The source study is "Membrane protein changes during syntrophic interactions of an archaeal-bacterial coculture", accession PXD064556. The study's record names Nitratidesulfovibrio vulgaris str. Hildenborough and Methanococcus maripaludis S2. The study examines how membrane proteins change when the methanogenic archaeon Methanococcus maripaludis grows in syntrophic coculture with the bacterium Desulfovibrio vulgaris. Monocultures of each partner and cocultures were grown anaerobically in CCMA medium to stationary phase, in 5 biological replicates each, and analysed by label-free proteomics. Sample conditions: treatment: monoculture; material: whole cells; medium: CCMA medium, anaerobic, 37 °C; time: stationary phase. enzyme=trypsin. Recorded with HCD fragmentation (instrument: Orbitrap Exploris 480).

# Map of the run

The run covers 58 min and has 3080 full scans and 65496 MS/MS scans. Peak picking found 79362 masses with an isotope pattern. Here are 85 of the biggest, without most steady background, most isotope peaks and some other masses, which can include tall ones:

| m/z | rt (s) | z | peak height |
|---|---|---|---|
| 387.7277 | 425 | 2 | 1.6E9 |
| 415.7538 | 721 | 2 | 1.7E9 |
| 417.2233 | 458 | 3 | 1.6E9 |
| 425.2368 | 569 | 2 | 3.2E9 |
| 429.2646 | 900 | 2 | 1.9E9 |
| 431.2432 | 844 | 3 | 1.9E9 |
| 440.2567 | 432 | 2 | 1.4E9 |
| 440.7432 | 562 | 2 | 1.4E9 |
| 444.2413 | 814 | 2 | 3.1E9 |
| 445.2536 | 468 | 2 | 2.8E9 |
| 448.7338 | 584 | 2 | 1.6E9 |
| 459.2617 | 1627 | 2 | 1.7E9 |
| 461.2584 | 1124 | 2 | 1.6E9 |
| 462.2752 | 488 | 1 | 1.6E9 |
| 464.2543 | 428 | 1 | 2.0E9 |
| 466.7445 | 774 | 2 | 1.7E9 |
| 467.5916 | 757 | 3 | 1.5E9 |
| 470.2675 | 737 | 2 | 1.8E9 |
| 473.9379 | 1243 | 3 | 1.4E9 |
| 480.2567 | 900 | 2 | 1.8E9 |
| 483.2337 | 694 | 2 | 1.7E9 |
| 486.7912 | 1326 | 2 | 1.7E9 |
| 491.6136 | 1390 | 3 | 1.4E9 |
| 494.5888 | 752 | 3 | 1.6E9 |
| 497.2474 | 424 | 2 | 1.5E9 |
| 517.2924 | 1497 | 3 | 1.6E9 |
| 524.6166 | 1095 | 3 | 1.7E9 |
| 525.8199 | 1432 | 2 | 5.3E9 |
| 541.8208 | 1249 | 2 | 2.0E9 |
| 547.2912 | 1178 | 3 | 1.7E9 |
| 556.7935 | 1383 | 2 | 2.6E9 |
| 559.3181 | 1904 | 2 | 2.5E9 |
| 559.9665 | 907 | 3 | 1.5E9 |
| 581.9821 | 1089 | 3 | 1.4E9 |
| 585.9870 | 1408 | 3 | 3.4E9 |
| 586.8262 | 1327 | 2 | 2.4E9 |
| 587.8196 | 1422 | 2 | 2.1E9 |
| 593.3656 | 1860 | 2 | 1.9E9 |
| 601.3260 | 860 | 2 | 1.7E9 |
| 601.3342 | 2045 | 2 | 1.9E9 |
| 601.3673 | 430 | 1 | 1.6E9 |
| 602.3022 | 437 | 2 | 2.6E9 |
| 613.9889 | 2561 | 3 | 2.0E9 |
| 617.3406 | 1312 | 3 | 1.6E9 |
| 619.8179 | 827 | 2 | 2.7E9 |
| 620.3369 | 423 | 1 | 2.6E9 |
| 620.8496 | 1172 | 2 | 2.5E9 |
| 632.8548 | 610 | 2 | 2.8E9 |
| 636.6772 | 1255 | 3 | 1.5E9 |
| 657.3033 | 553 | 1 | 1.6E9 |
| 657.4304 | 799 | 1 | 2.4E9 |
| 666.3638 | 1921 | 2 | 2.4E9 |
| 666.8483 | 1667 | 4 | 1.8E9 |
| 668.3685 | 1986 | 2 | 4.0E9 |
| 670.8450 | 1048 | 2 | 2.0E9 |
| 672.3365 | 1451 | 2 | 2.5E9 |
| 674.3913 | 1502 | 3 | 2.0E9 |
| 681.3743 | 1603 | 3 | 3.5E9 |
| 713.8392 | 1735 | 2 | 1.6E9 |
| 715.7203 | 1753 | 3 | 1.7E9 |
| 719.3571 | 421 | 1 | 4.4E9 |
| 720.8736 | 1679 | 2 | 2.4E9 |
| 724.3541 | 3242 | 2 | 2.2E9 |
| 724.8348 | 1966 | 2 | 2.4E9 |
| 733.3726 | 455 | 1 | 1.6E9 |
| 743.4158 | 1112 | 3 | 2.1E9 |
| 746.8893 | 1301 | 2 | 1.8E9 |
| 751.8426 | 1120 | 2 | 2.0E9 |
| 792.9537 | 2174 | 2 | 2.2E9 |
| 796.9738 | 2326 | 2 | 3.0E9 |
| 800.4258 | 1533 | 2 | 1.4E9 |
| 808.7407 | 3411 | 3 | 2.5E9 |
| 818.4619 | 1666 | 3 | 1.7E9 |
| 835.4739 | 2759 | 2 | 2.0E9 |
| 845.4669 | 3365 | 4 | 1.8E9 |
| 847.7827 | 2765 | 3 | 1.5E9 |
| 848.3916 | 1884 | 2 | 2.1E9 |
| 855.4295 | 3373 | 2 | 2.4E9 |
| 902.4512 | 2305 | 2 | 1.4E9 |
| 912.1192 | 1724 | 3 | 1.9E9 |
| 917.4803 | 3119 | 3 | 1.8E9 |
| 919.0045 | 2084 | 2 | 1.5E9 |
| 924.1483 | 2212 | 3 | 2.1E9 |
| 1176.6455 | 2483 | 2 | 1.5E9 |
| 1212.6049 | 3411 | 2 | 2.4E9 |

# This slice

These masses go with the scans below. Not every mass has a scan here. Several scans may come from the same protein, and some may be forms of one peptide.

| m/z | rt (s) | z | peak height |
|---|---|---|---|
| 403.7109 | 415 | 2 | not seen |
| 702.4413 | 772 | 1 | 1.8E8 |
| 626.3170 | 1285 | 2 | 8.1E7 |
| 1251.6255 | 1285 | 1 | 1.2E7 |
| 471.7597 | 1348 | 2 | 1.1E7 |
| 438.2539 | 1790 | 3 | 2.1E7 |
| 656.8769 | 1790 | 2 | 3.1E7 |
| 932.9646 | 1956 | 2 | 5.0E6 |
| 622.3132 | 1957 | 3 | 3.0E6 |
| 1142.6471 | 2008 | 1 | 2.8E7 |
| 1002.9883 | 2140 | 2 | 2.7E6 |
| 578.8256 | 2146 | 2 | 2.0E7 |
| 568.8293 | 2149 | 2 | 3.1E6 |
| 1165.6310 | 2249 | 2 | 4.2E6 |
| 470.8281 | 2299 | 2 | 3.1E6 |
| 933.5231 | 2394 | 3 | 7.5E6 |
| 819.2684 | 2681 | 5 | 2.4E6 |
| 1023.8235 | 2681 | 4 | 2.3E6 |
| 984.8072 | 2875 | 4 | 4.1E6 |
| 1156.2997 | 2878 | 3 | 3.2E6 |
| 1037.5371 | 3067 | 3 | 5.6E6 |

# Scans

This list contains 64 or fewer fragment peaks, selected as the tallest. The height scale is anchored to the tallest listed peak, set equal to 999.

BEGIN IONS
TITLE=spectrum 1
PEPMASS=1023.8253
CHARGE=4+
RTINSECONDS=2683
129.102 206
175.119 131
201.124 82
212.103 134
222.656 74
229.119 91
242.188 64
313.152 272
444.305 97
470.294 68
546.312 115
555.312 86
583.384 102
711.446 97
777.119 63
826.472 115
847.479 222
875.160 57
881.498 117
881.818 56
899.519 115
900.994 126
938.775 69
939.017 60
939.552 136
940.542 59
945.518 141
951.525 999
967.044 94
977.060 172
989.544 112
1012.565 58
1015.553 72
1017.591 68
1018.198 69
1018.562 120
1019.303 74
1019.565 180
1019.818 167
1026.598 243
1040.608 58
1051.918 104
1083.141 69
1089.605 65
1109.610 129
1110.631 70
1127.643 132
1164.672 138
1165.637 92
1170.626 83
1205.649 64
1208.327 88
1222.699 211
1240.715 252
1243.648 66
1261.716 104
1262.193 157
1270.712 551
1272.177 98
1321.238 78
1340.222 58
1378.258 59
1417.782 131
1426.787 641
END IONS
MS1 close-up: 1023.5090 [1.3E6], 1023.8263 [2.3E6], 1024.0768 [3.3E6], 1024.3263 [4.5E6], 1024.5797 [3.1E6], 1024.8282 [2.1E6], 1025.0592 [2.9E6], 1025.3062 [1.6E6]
Marked peaks:
ion	m/z
y1	175.119
a2	201.124
int(PN)	212.103
y3²⁺	222.656
b2	229.119
int(LK)	242.188
int(PNT)	313.152
y3	444.305
b4	470.294
b10-H2O²⁺	555.312
b5	583.384
b6	711.446
b7	826.472
y22³⁺	847.479
b8	939.552
y25³⁺	951.525
y17²⁺	977.060
b27³⁺	989.544
y18-H2O²⁺	1017.591
parent-H2O⁴⁺	1019.303
parent-NH3⁴⁺	1019.565
parent-NH3⁴⁺+i	1019.818
y18²⁺	1026.598
b9	1040.608
y28³⁺	1051.918
y19²⁺	1083.141
y29³⁺	1089.605
b10-H2O	1109.610
b10-NH3	1110.631
b10	1127.643
y20²⁺	1164.672
y31³⁺	1170.626
y32³⁺	1208.327
b11-H2O	1222.699
b11	1240.715
y22-H2O²⁺	1261.716
y22-NH3²⁺	1262.193
y22²⁺	1270.712
y23²⁺	1321.238
y24²⁺	1378.258
y25-H2O²⁺	1417.782
y25²⁺	1426.787
Best match: EVLKLQDITSIPNTPDYIVGVTNIRGEIMPIIDLRR (99%)

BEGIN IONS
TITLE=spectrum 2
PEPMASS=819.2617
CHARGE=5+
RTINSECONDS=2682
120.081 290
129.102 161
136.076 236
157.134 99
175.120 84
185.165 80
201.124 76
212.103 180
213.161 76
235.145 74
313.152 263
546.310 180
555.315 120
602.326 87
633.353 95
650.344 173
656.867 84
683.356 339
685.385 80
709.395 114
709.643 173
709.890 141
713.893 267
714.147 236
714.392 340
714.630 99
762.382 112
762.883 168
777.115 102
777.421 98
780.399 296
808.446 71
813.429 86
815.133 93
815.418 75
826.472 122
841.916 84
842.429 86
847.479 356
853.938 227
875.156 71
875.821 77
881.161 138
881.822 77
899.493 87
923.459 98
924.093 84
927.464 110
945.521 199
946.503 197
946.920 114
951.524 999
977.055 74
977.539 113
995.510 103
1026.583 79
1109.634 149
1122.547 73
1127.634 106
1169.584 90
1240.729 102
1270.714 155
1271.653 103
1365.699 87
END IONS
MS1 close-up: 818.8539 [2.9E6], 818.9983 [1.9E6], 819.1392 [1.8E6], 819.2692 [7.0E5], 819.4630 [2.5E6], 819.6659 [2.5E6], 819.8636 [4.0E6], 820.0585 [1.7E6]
Same neutral mass as scan 1, at another charge and at about the same time. Shared peaks include scan 1's b10, b11, y1, y17²⁺, y18²⁺, y22²⁺, y22³⁺ and y25³⁺.
Marked peaks:
ion	m/z
imm. Y	136.076
y1	175.120
a2	201.124
int(PNT)	313.152
b10-H2O²⁺	555.315
y11²⁺	656.867
b7-H2O	808.446
y21³⁺	815.133
b7	826.472
y22³⁺	847.479
y23³⁺	881.161
b26³⁺	946.503
y25³⁺	951.524
y17²⁺	977.055
y18²⁺	1026.583
b10-H2O	1109.634
b10	1127.634
b11	1240.729
y22²⁺	1270.714
Best match: EVLKLQDITSIPNTPDYIVGVTNIRGEIMPIIDLRR (90%)

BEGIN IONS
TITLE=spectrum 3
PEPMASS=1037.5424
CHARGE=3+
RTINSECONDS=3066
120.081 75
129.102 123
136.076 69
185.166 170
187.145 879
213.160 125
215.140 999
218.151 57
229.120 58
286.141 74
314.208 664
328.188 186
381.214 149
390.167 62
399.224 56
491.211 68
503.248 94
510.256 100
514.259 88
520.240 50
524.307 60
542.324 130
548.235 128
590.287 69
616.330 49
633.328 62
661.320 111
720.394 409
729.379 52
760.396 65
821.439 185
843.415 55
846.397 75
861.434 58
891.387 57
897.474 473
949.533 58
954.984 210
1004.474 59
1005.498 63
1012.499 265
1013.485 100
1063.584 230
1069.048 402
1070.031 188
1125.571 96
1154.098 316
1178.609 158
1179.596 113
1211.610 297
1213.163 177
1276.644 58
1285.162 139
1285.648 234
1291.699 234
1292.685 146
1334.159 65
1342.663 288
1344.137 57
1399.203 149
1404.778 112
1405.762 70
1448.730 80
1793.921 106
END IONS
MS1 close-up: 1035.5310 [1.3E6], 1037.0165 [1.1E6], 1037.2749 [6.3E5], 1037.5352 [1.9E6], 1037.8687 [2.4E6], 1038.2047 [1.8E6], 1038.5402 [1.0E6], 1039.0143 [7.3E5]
Marked peaks:
ion	m/z
imm. F	120.081
y1-H2O	129.102
imm. Y	136.076
int(IV-CO)	185.166
a2	187.145
int(IV)	213.160
b2	215.140
y2	218.151
int(LD)	229.120
int(DGL)	286.141
b3	314.208
int(VLD)	328.188
y3	381.214
int(PYE)	390.167
int(DGLL)	399.224
int(LDFD)	491.211
int(PYEI)	503.248
y4	510.256
b5-H2O	524.307
b5	542.324
y6	720.394
y7	821.439
b8-H2O	843.415
b8	861.434
y15²⁺	897.474
y8	949.533
y16²⁺	954.984
y17²⁺	1012.499
y9	1063.584
y18²⁺	1069.048
y19²⁺	1125.571
y20²⁺	1154.098
y10	1178.609
y21²⁺	1211.610
y22-NH3²⁺	1276.644
y11	1291.699
y23-NH3²⁺	1334.159
y23²⁺	1342.663
y24²⁺	1399.203
y12	1404.778
y25²⁺	1448.730
y15	1793.921
Best match: TIVLDFDGLLDDPYEILDNKTPLEYAK (99%)

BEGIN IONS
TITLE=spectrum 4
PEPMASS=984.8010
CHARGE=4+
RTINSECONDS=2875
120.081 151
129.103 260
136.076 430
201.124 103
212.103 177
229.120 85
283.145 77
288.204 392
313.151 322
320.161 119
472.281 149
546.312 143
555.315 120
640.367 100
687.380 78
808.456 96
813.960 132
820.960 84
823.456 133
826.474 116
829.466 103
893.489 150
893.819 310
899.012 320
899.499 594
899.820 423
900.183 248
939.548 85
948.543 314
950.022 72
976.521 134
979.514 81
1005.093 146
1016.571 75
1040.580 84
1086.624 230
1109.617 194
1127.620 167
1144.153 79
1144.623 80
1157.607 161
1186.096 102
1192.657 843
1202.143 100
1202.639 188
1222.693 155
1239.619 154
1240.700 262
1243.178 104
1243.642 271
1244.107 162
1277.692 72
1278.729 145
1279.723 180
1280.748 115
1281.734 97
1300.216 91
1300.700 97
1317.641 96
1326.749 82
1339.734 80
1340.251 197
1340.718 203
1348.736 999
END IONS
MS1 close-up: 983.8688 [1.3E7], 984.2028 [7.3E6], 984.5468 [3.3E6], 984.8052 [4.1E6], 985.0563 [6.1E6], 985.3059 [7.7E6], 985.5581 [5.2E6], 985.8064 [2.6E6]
Compared with scan 1, the neutral mass is about 156.10 Da lighter. Shared peaks include scan 1's b2, b7, b8, b10 and b11. Moved by the same mass, divided by the ion's charge: scan 1's y3 to 288.204 (y2 here), y17²⁺ to 899.012 (y16²⁺ here), y18²⁺ to 948.543 (y17²⁺ here), y19²⁺ to 1005.093 (y18²⁺ here), y20²⁺ to 1086.624 (y19²⁺ here).
Marked peaks:
ion	m/z
imm. Y	136.076
a2	201.124
int(PN)	212.103
b2	229.120
y2	288.204
int(PNT)	313.151
b10-H2O²⁺	555.315
b7-H2O	808.456
y14²⁺	820.960
b7	826.474
y16²⁺	899.012
y24³⁺	899.499
b8	939.548
y17²⁺	948.543
y18²⁺	1005.093
b9	1040.580
y19²⁺	1086.624
b10-H2O	1109.617
b10	1127.620
y21²⁺	1192.657
b11-H2O	1222.693
b11	1240.700
y22²⁺	1243.178
y23²⁺	1300.216
y24-H2O²⁺	1339.734
y24²⁺	1348.736
Best match: EVLKLQDITSIPNTPDYIVGVTNIRGEIMPIIDLR (90%)

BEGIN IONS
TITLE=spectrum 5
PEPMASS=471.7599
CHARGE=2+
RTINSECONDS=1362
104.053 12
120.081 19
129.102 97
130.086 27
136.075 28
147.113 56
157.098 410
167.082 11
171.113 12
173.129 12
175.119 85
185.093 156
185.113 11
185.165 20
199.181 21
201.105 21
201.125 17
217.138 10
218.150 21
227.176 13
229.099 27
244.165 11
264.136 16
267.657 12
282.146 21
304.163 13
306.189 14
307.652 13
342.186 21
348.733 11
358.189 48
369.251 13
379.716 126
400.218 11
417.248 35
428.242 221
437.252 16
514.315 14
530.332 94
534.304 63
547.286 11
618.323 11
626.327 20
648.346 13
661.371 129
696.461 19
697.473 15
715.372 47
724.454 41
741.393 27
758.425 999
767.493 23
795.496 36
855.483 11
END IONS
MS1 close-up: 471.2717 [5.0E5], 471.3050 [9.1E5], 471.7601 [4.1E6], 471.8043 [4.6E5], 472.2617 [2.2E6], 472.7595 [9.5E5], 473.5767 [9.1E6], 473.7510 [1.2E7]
Marked peaks: none
Best match: unassigned

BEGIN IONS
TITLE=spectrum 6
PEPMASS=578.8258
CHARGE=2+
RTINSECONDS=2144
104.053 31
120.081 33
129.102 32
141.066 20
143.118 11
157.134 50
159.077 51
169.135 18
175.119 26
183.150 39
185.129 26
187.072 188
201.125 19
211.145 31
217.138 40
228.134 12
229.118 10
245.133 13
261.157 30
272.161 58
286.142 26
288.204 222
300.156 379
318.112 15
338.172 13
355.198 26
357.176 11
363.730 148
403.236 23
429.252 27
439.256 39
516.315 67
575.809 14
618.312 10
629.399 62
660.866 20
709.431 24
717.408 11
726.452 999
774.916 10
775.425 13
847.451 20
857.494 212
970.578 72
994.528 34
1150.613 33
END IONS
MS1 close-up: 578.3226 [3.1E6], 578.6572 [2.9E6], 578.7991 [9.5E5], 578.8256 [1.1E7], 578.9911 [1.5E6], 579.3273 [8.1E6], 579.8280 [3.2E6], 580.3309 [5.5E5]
Marked peaks:
ion	m/z
imm. M	104.053
a2	159.077
y1	175.119
int(PI-CO)	183.150
b2	187.072
int(ID-CO)	201.125
int(PI)	211.145
int(IM-CO)	217.138
int(ID)	229.118
int(IM)	245.133
a3	272.161
y2	288.204
b3	300.156
y6²⁺	363.730
y7²⁺	429.252
int(PIID)	439.256
y4	516.315
y5	629.399
y6-NH3	709.431
y6	726.452
y7	857.494
y8	970.578
Best match: GEIMPIIDLR (99%)
Further peaks fit a co-eluting peptide: LADLGIGVFTKELDNK [z=3] - b2 185.129, y2 261.157, y5 618.312, y7 847.451, y8 994.528, y10 1150.613

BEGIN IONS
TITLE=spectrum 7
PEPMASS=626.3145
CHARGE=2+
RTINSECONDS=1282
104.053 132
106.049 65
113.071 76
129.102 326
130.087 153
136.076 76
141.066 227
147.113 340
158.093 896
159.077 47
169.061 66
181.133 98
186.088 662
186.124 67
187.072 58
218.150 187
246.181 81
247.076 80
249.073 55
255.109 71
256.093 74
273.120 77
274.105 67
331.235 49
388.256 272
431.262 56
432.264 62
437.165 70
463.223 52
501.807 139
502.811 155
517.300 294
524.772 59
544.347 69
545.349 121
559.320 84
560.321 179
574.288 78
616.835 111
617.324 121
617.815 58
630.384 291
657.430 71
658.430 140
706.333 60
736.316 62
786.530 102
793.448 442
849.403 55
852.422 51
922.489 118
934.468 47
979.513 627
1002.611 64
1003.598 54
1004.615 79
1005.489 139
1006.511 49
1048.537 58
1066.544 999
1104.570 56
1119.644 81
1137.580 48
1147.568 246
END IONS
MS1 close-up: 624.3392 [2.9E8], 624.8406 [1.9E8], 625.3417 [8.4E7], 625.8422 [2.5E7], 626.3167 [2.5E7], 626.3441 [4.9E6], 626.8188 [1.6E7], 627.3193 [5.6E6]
Marked peaks:
ion	m/z
y1-H2O	129.102
y1-NH3	130.087
imm. Y	136.076
int(AS-H2O)	141.066
y1	147.113
a2	158.093
int(AS)	159.077
b2-NH3	169.061
b2	186.088
int(GE)	187.072
y2	218.150
b3-H2O	255.109
b3-NH3	256.093
b3	273.120
int(SGE)	274.105
y3	331.235
y4	388.256
int(SGEY)	437.165
int(GEYI)	463.223
y5	517.300
y10-H2O²⁺	524.772
y6	630.384
y7	793.448
y8	922.489
y9	979.513
y10-H2O	1048.537
y10	1066.544
y11	1137.580
Best match: NASGEYIEGIAK (99%)

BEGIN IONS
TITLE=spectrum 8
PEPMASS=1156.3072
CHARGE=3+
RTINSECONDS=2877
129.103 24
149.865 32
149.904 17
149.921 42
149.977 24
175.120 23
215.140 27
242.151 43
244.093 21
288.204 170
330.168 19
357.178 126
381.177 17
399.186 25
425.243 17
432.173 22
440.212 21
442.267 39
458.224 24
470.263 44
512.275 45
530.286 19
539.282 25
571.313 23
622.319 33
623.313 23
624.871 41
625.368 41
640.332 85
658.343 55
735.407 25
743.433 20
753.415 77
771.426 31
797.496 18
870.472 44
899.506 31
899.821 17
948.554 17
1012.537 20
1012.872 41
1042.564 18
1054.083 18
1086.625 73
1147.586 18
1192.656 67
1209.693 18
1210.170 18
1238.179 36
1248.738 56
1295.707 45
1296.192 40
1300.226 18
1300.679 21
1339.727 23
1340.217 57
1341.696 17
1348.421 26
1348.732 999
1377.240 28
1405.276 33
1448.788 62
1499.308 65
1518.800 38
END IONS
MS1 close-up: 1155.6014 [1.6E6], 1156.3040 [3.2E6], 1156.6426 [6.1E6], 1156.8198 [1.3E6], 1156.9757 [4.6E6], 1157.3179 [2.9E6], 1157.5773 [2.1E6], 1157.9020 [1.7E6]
Compared with scan 4, this peptide measures about 469.28 Da lighter. The peaks in common include that scan's y2, y19²⁺, y21²⁺ and y24²⁺. Shifted by that mass: scan 4's b8 to 470.263 (b4 here), b9 to 571.313 (b5 here), b10 to 658.343 (b6 here), b11 to 771.426 (b7 here).
Marked peaks:
ion	m/z
y1	175.120
int(IT)	215.140
b2	242.151
int(QD)	244.093
y2	288.204
int(DIT)	330.168
b3	357.178
a4	442.267
int(QDIT)	458.224
b4	470.263
b5	571.313
b6-H2O	640.332
b6	658.343
a7	743.433
b7-H2O	753.415
b7	771.426
y19²⁺	1086.625
y21²⁺	1192.656
y11-NH3	1295.707
y24-H2O²⁺	1339.727
y24-NH3²⁺	1340.217
y24²⁺	1348.732
y25²⁺	1405.276
y26²⁺	1448.788
y27²⁺	1499.308
Best match: LQDITSIPNTPDYIVGVTNIRGEIMPIIDLR (90%)

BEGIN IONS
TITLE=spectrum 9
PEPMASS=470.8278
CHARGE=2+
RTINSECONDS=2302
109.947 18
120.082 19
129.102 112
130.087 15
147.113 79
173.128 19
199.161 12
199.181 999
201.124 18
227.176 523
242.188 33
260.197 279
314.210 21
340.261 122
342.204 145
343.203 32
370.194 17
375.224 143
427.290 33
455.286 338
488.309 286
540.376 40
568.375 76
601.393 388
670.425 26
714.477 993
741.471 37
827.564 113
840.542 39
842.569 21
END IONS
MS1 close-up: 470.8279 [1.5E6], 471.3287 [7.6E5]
Marked peaks:
ion	m/z
y1-H2O	129.102
y1-NH3	130.087
y1	147.113
a2	199.181
b2	227.176
y2-H2O	242.188
y2	260.197
b3	340.261
int(ILD)	342.204
y3	375.224
int(IILD)	455.286
y4	488.309
y5	601.393
y6	714.477
y7	827.564
Best match: LIIILDIK (99%)

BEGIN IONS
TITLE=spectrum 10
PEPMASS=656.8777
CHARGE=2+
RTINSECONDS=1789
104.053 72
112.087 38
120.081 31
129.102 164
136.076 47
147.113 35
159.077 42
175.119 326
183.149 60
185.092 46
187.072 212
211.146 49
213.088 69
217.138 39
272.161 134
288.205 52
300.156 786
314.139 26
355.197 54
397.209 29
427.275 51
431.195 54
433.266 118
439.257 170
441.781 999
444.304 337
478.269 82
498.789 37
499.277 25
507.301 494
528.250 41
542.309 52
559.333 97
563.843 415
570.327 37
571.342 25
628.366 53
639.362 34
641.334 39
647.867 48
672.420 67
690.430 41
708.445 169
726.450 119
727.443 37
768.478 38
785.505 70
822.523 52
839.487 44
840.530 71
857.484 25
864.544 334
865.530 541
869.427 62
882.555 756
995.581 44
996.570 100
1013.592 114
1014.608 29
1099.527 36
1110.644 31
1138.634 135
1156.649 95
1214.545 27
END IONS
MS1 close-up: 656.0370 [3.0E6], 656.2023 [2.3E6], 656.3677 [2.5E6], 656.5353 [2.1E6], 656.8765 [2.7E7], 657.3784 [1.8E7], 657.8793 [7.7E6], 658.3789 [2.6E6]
Compared with scan 6, the neutral mass is about 156.10 Da heavier. The peaks in common include scan 6's b2, b3 and y1. Moved by the same mass, divided by the ion's charge: that scan's y2 to 444.304 (y3 here), y4 to 672.420 (y5 here), y5 to 785.505 (y6 here), y6 to 882.555 (y7 here), y6²⁺ to 441.781 (y7²⁺ here).
Marked peaks:
ion	m/z
imm. M	104.053
imm. R-NH3	112.087
a2	159.077
y1	175.119
int(PI-CO)	183.149
b2	187.072
int(PI)	211.146
a3	272.161
b3	300.156
y3-NH3	427.275
b4	431.195
y7-NH3²⁺	433.266
int(PIID)	439.257
y7²⁺	441.781
y3	444.304
y8-NH3²⁺	498.789
y8²⁺	507.301
b5	528.250
y4-NH3	542.309
y4	559.333
y9²⁺	563.843
y10²⁺	628.366
b6	641.334
parent-H2O²⁺	647.867
y5	672.420
int(PIIDLR)	708.445
y6-NH3	768.478
y6	785.505
y7-H2O	864.544
y7-NH3	865.530
y7	882.555
y8-H2O	995.581
y8-NH3	996.570
y8	1013.592
a10	1110.644
b10	1138.634
Best match: GEIMPIIDLRR (98%)

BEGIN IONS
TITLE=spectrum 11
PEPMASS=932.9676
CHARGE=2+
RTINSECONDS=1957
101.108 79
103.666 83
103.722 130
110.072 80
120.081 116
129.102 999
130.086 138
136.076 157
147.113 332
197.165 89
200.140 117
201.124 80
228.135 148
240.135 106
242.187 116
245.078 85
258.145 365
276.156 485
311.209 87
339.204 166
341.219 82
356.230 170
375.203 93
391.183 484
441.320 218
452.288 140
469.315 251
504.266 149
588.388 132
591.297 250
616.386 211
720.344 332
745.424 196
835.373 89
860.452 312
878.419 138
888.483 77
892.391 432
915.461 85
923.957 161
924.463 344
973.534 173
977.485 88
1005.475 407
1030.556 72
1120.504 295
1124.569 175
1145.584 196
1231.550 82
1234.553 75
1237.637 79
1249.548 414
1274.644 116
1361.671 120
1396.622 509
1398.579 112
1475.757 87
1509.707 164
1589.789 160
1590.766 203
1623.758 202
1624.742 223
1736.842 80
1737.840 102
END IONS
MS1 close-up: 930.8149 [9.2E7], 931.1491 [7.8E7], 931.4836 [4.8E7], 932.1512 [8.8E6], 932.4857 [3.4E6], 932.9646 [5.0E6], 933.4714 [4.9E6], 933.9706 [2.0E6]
Marked peaks:
ion	m/z
a1	101.108
imm. F	120.081
y1-H2O	129.102
y1-NH3	130.086
y1	147.113
int(LN-CO)	200.140
int(SI)	201.124
int(LN)	228.135
b2	242.187
int(ED)	245.078
y2-H2O	258.145
y2	276.156
b3-NH3	339.204
int(LNL)	341.219
b3	356.230
int(NLF)	375.203
y3	391.183
a4	441.320
b4-NH3	452.288
b4	469.315
y4	504.266
a5	588.388
y5	591.297
b5	616.386
y6	720.344
b6	745.424
y7	835.373
b7	860.452
y8	892.391
parent-H2O²⁺	923.957
parent-NH3²⁺	924.463
b8	973.534
y9	1005.475
b9	1030.556
y10	1120.504
b10	1145.584
y11-H2O	1231.550
y11	1249.548
b11	1274.644
b12	1361.671
y12	1396.622
y13	1509.707
b14	1589.789
y14	1623.758
y15	1736.842
y15+i	1737.840
Best match: KLNLFEDLGDESIDEK (99%)

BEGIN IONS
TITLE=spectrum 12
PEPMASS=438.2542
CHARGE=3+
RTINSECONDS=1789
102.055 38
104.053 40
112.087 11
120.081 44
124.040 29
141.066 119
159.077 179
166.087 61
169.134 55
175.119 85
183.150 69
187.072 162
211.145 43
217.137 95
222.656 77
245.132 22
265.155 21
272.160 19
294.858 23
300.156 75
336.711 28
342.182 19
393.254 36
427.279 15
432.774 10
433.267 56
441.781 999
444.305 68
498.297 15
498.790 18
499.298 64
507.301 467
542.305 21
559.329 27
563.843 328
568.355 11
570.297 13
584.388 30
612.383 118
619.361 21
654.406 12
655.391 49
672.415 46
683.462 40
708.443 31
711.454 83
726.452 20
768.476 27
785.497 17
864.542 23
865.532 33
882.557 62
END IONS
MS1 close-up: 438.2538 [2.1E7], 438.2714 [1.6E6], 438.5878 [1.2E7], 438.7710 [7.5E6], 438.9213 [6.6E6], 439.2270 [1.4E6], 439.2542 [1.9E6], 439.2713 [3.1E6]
The same neutral mass as scan 10, at another charge and at about the same time. Shared peaks include scan 10's y3, y4, y5, y6, y7, y7²⁺, y8²⁺ and y9²⁺.
Marked peaks:
ion	m/z
imm. E	102.055
imm. M	104.053
imm. R-NH3	112.087
a2	159.077
y1	175.119
int(PI-CO)	183.150
b2	187.072
int(PI)	211.145
int(IM-CO)	217.137
y3²⁺	222.656
int(IM)	245.132
a3	272.160
b3	300.156
y5²⁺	336.711
y6²⁺	393.254
y3-NH3	427.279
y7-H2O²⁺	432.774
y7-NH3²⁺	433.267
y7²⁺	441.781
y3	444.305
y8-H2O²⁺	498.297
y8-NH3²⁺	498.790
y8²⁺	507.301
y4-NH3	542.305
y4	559.329
y9²⁺	563.843
y10-H2O²⁺	619.361
y5-H2O	654.406
y5-NH3	655.391
y5	672.415
int(PIIDLR)	708.443
y6-NH3	768.476
y6	785.497
y7-H2O	864.542
y7-NH3	865.532
y7	882.557
Best match: GEIMPIIDLRR (99%)

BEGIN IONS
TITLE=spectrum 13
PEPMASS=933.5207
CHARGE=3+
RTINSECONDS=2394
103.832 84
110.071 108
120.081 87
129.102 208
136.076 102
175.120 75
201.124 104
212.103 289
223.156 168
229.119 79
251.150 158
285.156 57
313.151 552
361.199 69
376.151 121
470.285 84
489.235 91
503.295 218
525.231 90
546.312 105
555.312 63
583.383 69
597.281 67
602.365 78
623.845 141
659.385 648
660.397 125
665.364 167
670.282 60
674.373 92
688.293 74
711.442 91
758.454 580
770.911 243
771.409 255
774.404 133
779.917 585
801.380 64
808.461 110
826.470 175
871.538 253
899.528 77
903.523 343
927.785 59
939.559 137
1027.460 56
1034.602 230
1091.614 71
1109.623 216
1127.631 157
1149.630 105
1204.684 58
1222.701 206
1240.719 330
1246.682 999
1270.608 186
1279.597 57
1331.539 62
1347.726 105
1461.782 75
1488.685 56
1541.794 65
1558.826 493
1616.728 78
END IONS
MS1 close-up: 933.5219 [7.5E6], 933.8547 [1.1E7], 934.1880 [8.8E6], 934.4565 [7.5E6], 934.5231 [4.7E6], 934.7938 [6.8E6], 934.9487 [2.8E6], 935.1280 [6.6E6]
Relative to scan 4, the neutral mass is about 1137.63 Da lighter. Shared peaks include that scan's b2, b7, b8, b10 and b11. Moved by the same mass, divided by the ion's charge: that scan's y21²⁺ to 623.845 (y11²⁺ here), y22²⁺ to 674.373 (y12²⁺ here), y24²⁺ to 779.917 (y14²⁺ here).
Marked peaks:
ion	m/z
imm. Y	136.076
y1	175.120
a2	201.124
int(PN)	212.103
b2	229.119
int(PNT)	313.151
int(PDY)	376.151
b8²⁺	470.285
int(PDYI)	489.235
y4	503.295
int(PNTPD)	525.231
b10-H2O²⁺	555.312
b5	583.383
y5	602.365
y11²⁺	623.845
y6	659.385
y12-H2O²⁺	665.364
y12²⁺	674.373
int(PNTPDY)	688.293
b6	711.442
y7	758.454
y14-H2O²⁺	770.911
y14-NH3²⁺	771.409
y14²⁺	779.917
b7-H2O	808.461
b7	826.470
y8	871.538
b8	939.559
y9	1034.602
b10-H2O	1109.623
b10	1127.631
y10	1149.630
b11-H2O	1222.701
b11	1240.719
y11	1246.682
y12	1347.726
y13	1461.782
y14-NH3	1541.794
y14	1558.826
Best match: EVLKLQDITSIPNTPDYIVGVTNIR (99%)

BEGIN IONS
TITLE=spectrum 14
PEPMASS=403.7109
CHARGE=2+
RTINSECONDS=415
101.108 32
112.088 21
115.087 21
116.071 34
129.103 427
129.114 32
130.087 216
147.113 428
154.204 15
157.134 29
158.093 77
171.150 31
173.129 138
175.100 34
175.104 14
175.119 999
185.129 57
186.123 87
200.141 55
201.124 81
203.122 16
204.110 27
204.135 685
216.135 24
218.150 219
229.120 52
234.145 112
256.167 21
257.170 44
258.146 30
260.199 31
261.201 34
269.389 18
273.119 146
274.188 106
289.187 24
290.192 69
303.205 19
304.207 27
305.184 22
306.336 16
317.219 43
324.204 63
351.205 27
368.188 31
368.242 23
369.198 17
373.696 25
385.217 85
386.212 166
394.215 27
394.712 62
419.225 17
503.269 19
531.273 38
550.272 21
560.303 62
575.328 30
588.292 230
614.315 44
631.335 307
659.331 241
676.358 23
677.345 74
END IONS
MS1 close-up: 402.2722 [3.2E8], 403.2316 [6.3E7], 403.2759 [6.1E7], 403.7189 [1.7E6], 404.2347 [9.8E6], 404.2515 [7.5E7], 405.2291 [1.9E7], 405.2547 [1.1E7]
Marked peaks: none
Best match: no confident match

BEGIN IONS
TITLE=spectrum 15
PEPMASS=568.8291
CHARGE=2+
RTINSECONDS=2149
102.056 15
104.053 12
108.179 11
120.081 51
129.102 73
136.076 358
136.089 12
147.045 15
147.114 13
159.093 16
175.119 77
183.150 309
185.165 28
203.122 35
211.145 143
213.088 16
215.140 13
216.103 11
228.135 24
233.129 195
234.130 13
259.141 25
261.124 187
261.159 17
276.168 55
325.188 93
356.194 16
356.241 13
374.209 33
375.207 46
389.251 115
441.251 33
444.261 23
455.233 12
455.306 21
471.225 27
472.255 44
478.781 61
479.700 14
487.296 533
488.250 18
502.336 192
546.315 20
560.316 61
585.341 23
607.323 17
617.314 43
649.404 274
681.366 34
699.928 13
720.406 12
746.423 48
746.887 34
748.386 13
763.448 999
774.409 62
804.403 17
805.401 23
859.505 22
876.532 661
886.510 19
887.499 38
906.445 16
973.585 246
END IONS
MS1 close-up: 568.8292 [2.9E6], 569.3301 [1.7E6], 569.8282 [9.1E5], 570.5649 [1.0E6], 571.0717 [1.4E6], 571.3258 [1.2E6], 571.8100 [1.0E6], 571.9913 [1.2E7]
Marked peaks:
ion	m/z
imm. F	120.081
imm. Y	136.076
y1	175.119
int(PI-CO)	183.150
int(PI)	211.145
int(IT)	215.140
int(IN)	228.135
a2	233.129
a2+i	234.130
y2-NH3	259.141
b2	261.124
int(FL)	261.159
y2	276.168
int(PIN)	325.188
b3-H2O	356.194
b3	374.209
y3	389.251
b4-NH3	471.225
int(PINF)	472.255
y8-NH3²⁺	478.781
y8²⁺	487.296
b4	488.250
y4	502.336
parent-NH3²⁺	560.316
int(PINFL)	585.341
b5-H2O	617.314
y5	649.404
y6-NH3	746.423
y6	763.448
y7-NH3	859.505
y7	876.532
y8	973.585
Best match: YPINFLITR (99%)

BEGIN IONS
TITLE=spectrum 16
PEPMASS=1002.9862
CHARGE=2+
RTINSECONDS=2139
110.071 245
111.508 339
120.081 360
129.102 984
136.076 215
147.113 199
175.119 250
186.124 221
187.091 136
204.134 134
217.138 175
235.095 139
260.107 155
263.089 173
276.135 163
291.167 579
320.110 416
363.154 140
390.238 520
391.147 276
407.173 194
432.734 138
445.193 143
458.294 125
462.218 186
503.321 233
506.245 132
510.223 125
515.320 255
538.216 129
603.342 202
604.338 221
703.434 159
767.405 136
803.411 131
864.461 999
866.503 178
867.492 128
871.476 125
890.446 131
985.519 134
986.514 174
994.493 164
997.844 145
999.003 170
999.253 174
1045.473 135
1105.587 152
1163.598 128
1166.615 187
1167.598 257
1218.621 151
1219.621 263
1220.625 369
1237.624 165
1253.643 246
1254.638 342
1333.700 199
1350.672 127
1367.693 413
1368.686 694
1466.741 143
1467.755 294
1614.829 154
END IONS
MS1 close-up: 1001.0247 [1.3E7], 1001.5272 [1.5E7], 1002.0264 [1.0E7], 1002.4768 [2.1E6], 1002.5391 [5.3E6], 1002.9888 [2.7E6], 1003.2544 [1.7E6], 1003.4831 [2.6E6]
Marked peaks:
ion	m/z
imm. F	120.081
y1-H2O	129.102
imm. Y	136.076
y1	147.113
y2-H2O	186.124
y2	204.134
a2	235.095
int(MGA)	260.107
b2	263.089
int(GAF)	276.135
y3	291.167
b3	320.110
a4	363.154
y4	390.238
b4	391.147
int(MGAF)	407.173
y5	503.321
a5	510.223
b5	538.216
y7	703.434
y8	866.503
y11	1166.615
y12	1253.643
y12+i	1254.638
y13-NH3	1350.672
y13	1367.693
y13+i	1368.686
y14	1466.741
y14+i	1467.755
Best match: MMGAFVNSGNEYSLIVSGK at M+1 (98%)

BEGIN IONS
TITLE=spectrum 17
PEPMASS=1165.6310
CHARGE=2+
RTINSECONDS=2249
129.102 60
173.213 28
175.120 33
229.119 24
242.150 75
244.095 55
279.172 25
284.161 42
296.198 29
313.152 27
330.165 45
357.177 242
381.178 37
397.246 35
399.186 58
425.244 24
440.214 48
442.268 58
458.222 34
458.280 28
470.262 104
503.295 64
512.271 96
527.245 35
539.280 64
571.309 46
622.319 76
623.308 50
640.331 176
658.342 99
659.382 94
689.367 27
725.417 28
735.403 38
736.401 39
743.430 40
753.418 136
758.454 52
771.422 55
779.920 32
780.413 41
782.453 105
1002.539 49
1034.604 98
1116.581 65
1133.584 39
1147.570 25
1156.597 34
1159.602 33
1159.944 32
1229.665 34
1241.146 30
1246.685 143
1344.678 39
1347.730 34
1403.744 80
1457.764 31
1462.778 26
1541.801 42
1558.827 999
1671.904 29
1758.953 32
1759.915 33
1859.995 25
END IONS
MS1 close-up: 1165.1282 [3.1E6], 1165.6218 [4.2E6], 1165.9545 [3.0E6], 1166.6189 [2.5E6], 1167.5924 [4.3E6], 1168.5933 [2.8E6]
Marked peaks:
ion	m/z
y1	175.120
int(DI)	229.119
b2	242.150
int(QD)	244.095
int(PNT)	313.152
int(DIT)	330.165
b3	357.177
a4	442.268
b4	470.262
y4	503.295
b5	571.309
b6-H2O	640.331
b6	658.342
y6	659.382
a7	743.430
b7-H2O	753.418
y7	758.454
b7	771.422
y14²⁺	779.920
y9	1034.604
y11-NH3	1229.665
y11	1246.685
y12	1347.730
y14-NH3	1541.801
y14	1558.827
y15	1671.904
y16	1758.953
y17	1859.995
Best match: LQDITSIPNTPDYIVGVTNIR at M+1 (99%)

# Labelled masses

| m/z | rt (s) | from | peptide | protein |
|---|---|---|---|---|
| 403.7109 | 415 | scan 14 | unassigned | - |
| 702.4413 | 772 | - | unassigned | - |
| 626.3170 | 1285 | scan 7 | NASGEYIEGIAK | cheW |
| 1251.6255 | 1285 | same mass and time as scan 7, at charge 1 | NASGEYIEGIAK | cheW |
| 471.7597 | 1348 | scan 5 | unassigned | - |
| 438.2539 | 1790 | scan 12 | GEIMPIIDLRR | cheW |
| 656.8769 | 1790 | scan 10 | GEIMPIIDLRR | cheW |
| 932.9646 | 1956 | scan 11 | KLNLFEDLGDESIDEK | cheW |
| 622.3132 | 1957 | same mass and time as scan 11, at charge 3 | KLNLFEDLGDESIDEK | cheW |
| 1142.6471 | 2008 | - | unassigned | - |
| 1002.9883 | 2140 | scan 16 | MMGAFVNSGNEYSLIVSGK at M+1 | Archaeal phosphoglycerate mutase-related (Q6LZM6) |
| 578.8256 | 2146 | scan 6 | GEIMPIIDLR | cheW |
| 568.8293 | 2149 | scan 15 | YPINFLITR | Archaeal phosphoglycerate mutase-related (Q6LZM6) |
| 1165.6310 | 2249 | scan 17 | LQDITSIPNTPDYIVGVTNIR at M+1 | cheW |
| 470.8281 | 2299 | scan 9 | LIIILDIK | cheW |
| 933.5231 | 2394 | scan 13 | EVLKLQDITSIPNTPDYIVGVTNIR | cheW |
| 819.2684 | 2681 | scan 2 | EVLKLQDITSIPNTPDYIVGVTNIRGEIMPIIDLRR | cheW |
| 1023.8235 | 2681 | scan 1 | EVLKLQDITSIPNTPDYIVGVTNIRGEIMPIIDLRR | cheW |
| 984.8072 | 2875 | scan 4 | EVLKLQDITSIPNTPDYIVGVTNIRGEIMPIIDLR | cheW |
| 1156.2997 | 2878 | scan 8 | LQDITSIPNTPDYIVGVTNIRGEIMPIIDLR | cheW |
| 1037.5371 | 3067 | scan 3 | TIVLDFDGLLDDPYEILDNKTPLEYAK | Archaeal phosphoglycerate mutase-related (Q6LZM6) |

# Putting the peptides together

- Scans 1, 2, 4, 6, 7, 8, 9, 10, 11, 12, 13 and 17: 10 peptides of Chemotaxis protein CheW (cheW, Q6LYR3). These scans cover residues 26-77, 116-127 and 132-139 of its 147 residues.
- Scans 3, 15 and 16: 3 peptides of Archaeal phosphoglycerate mutase-related (MMP0598, Q6LZM6). These scans cover residues 3-29, 227-235 and 347-365 of its 428 residues.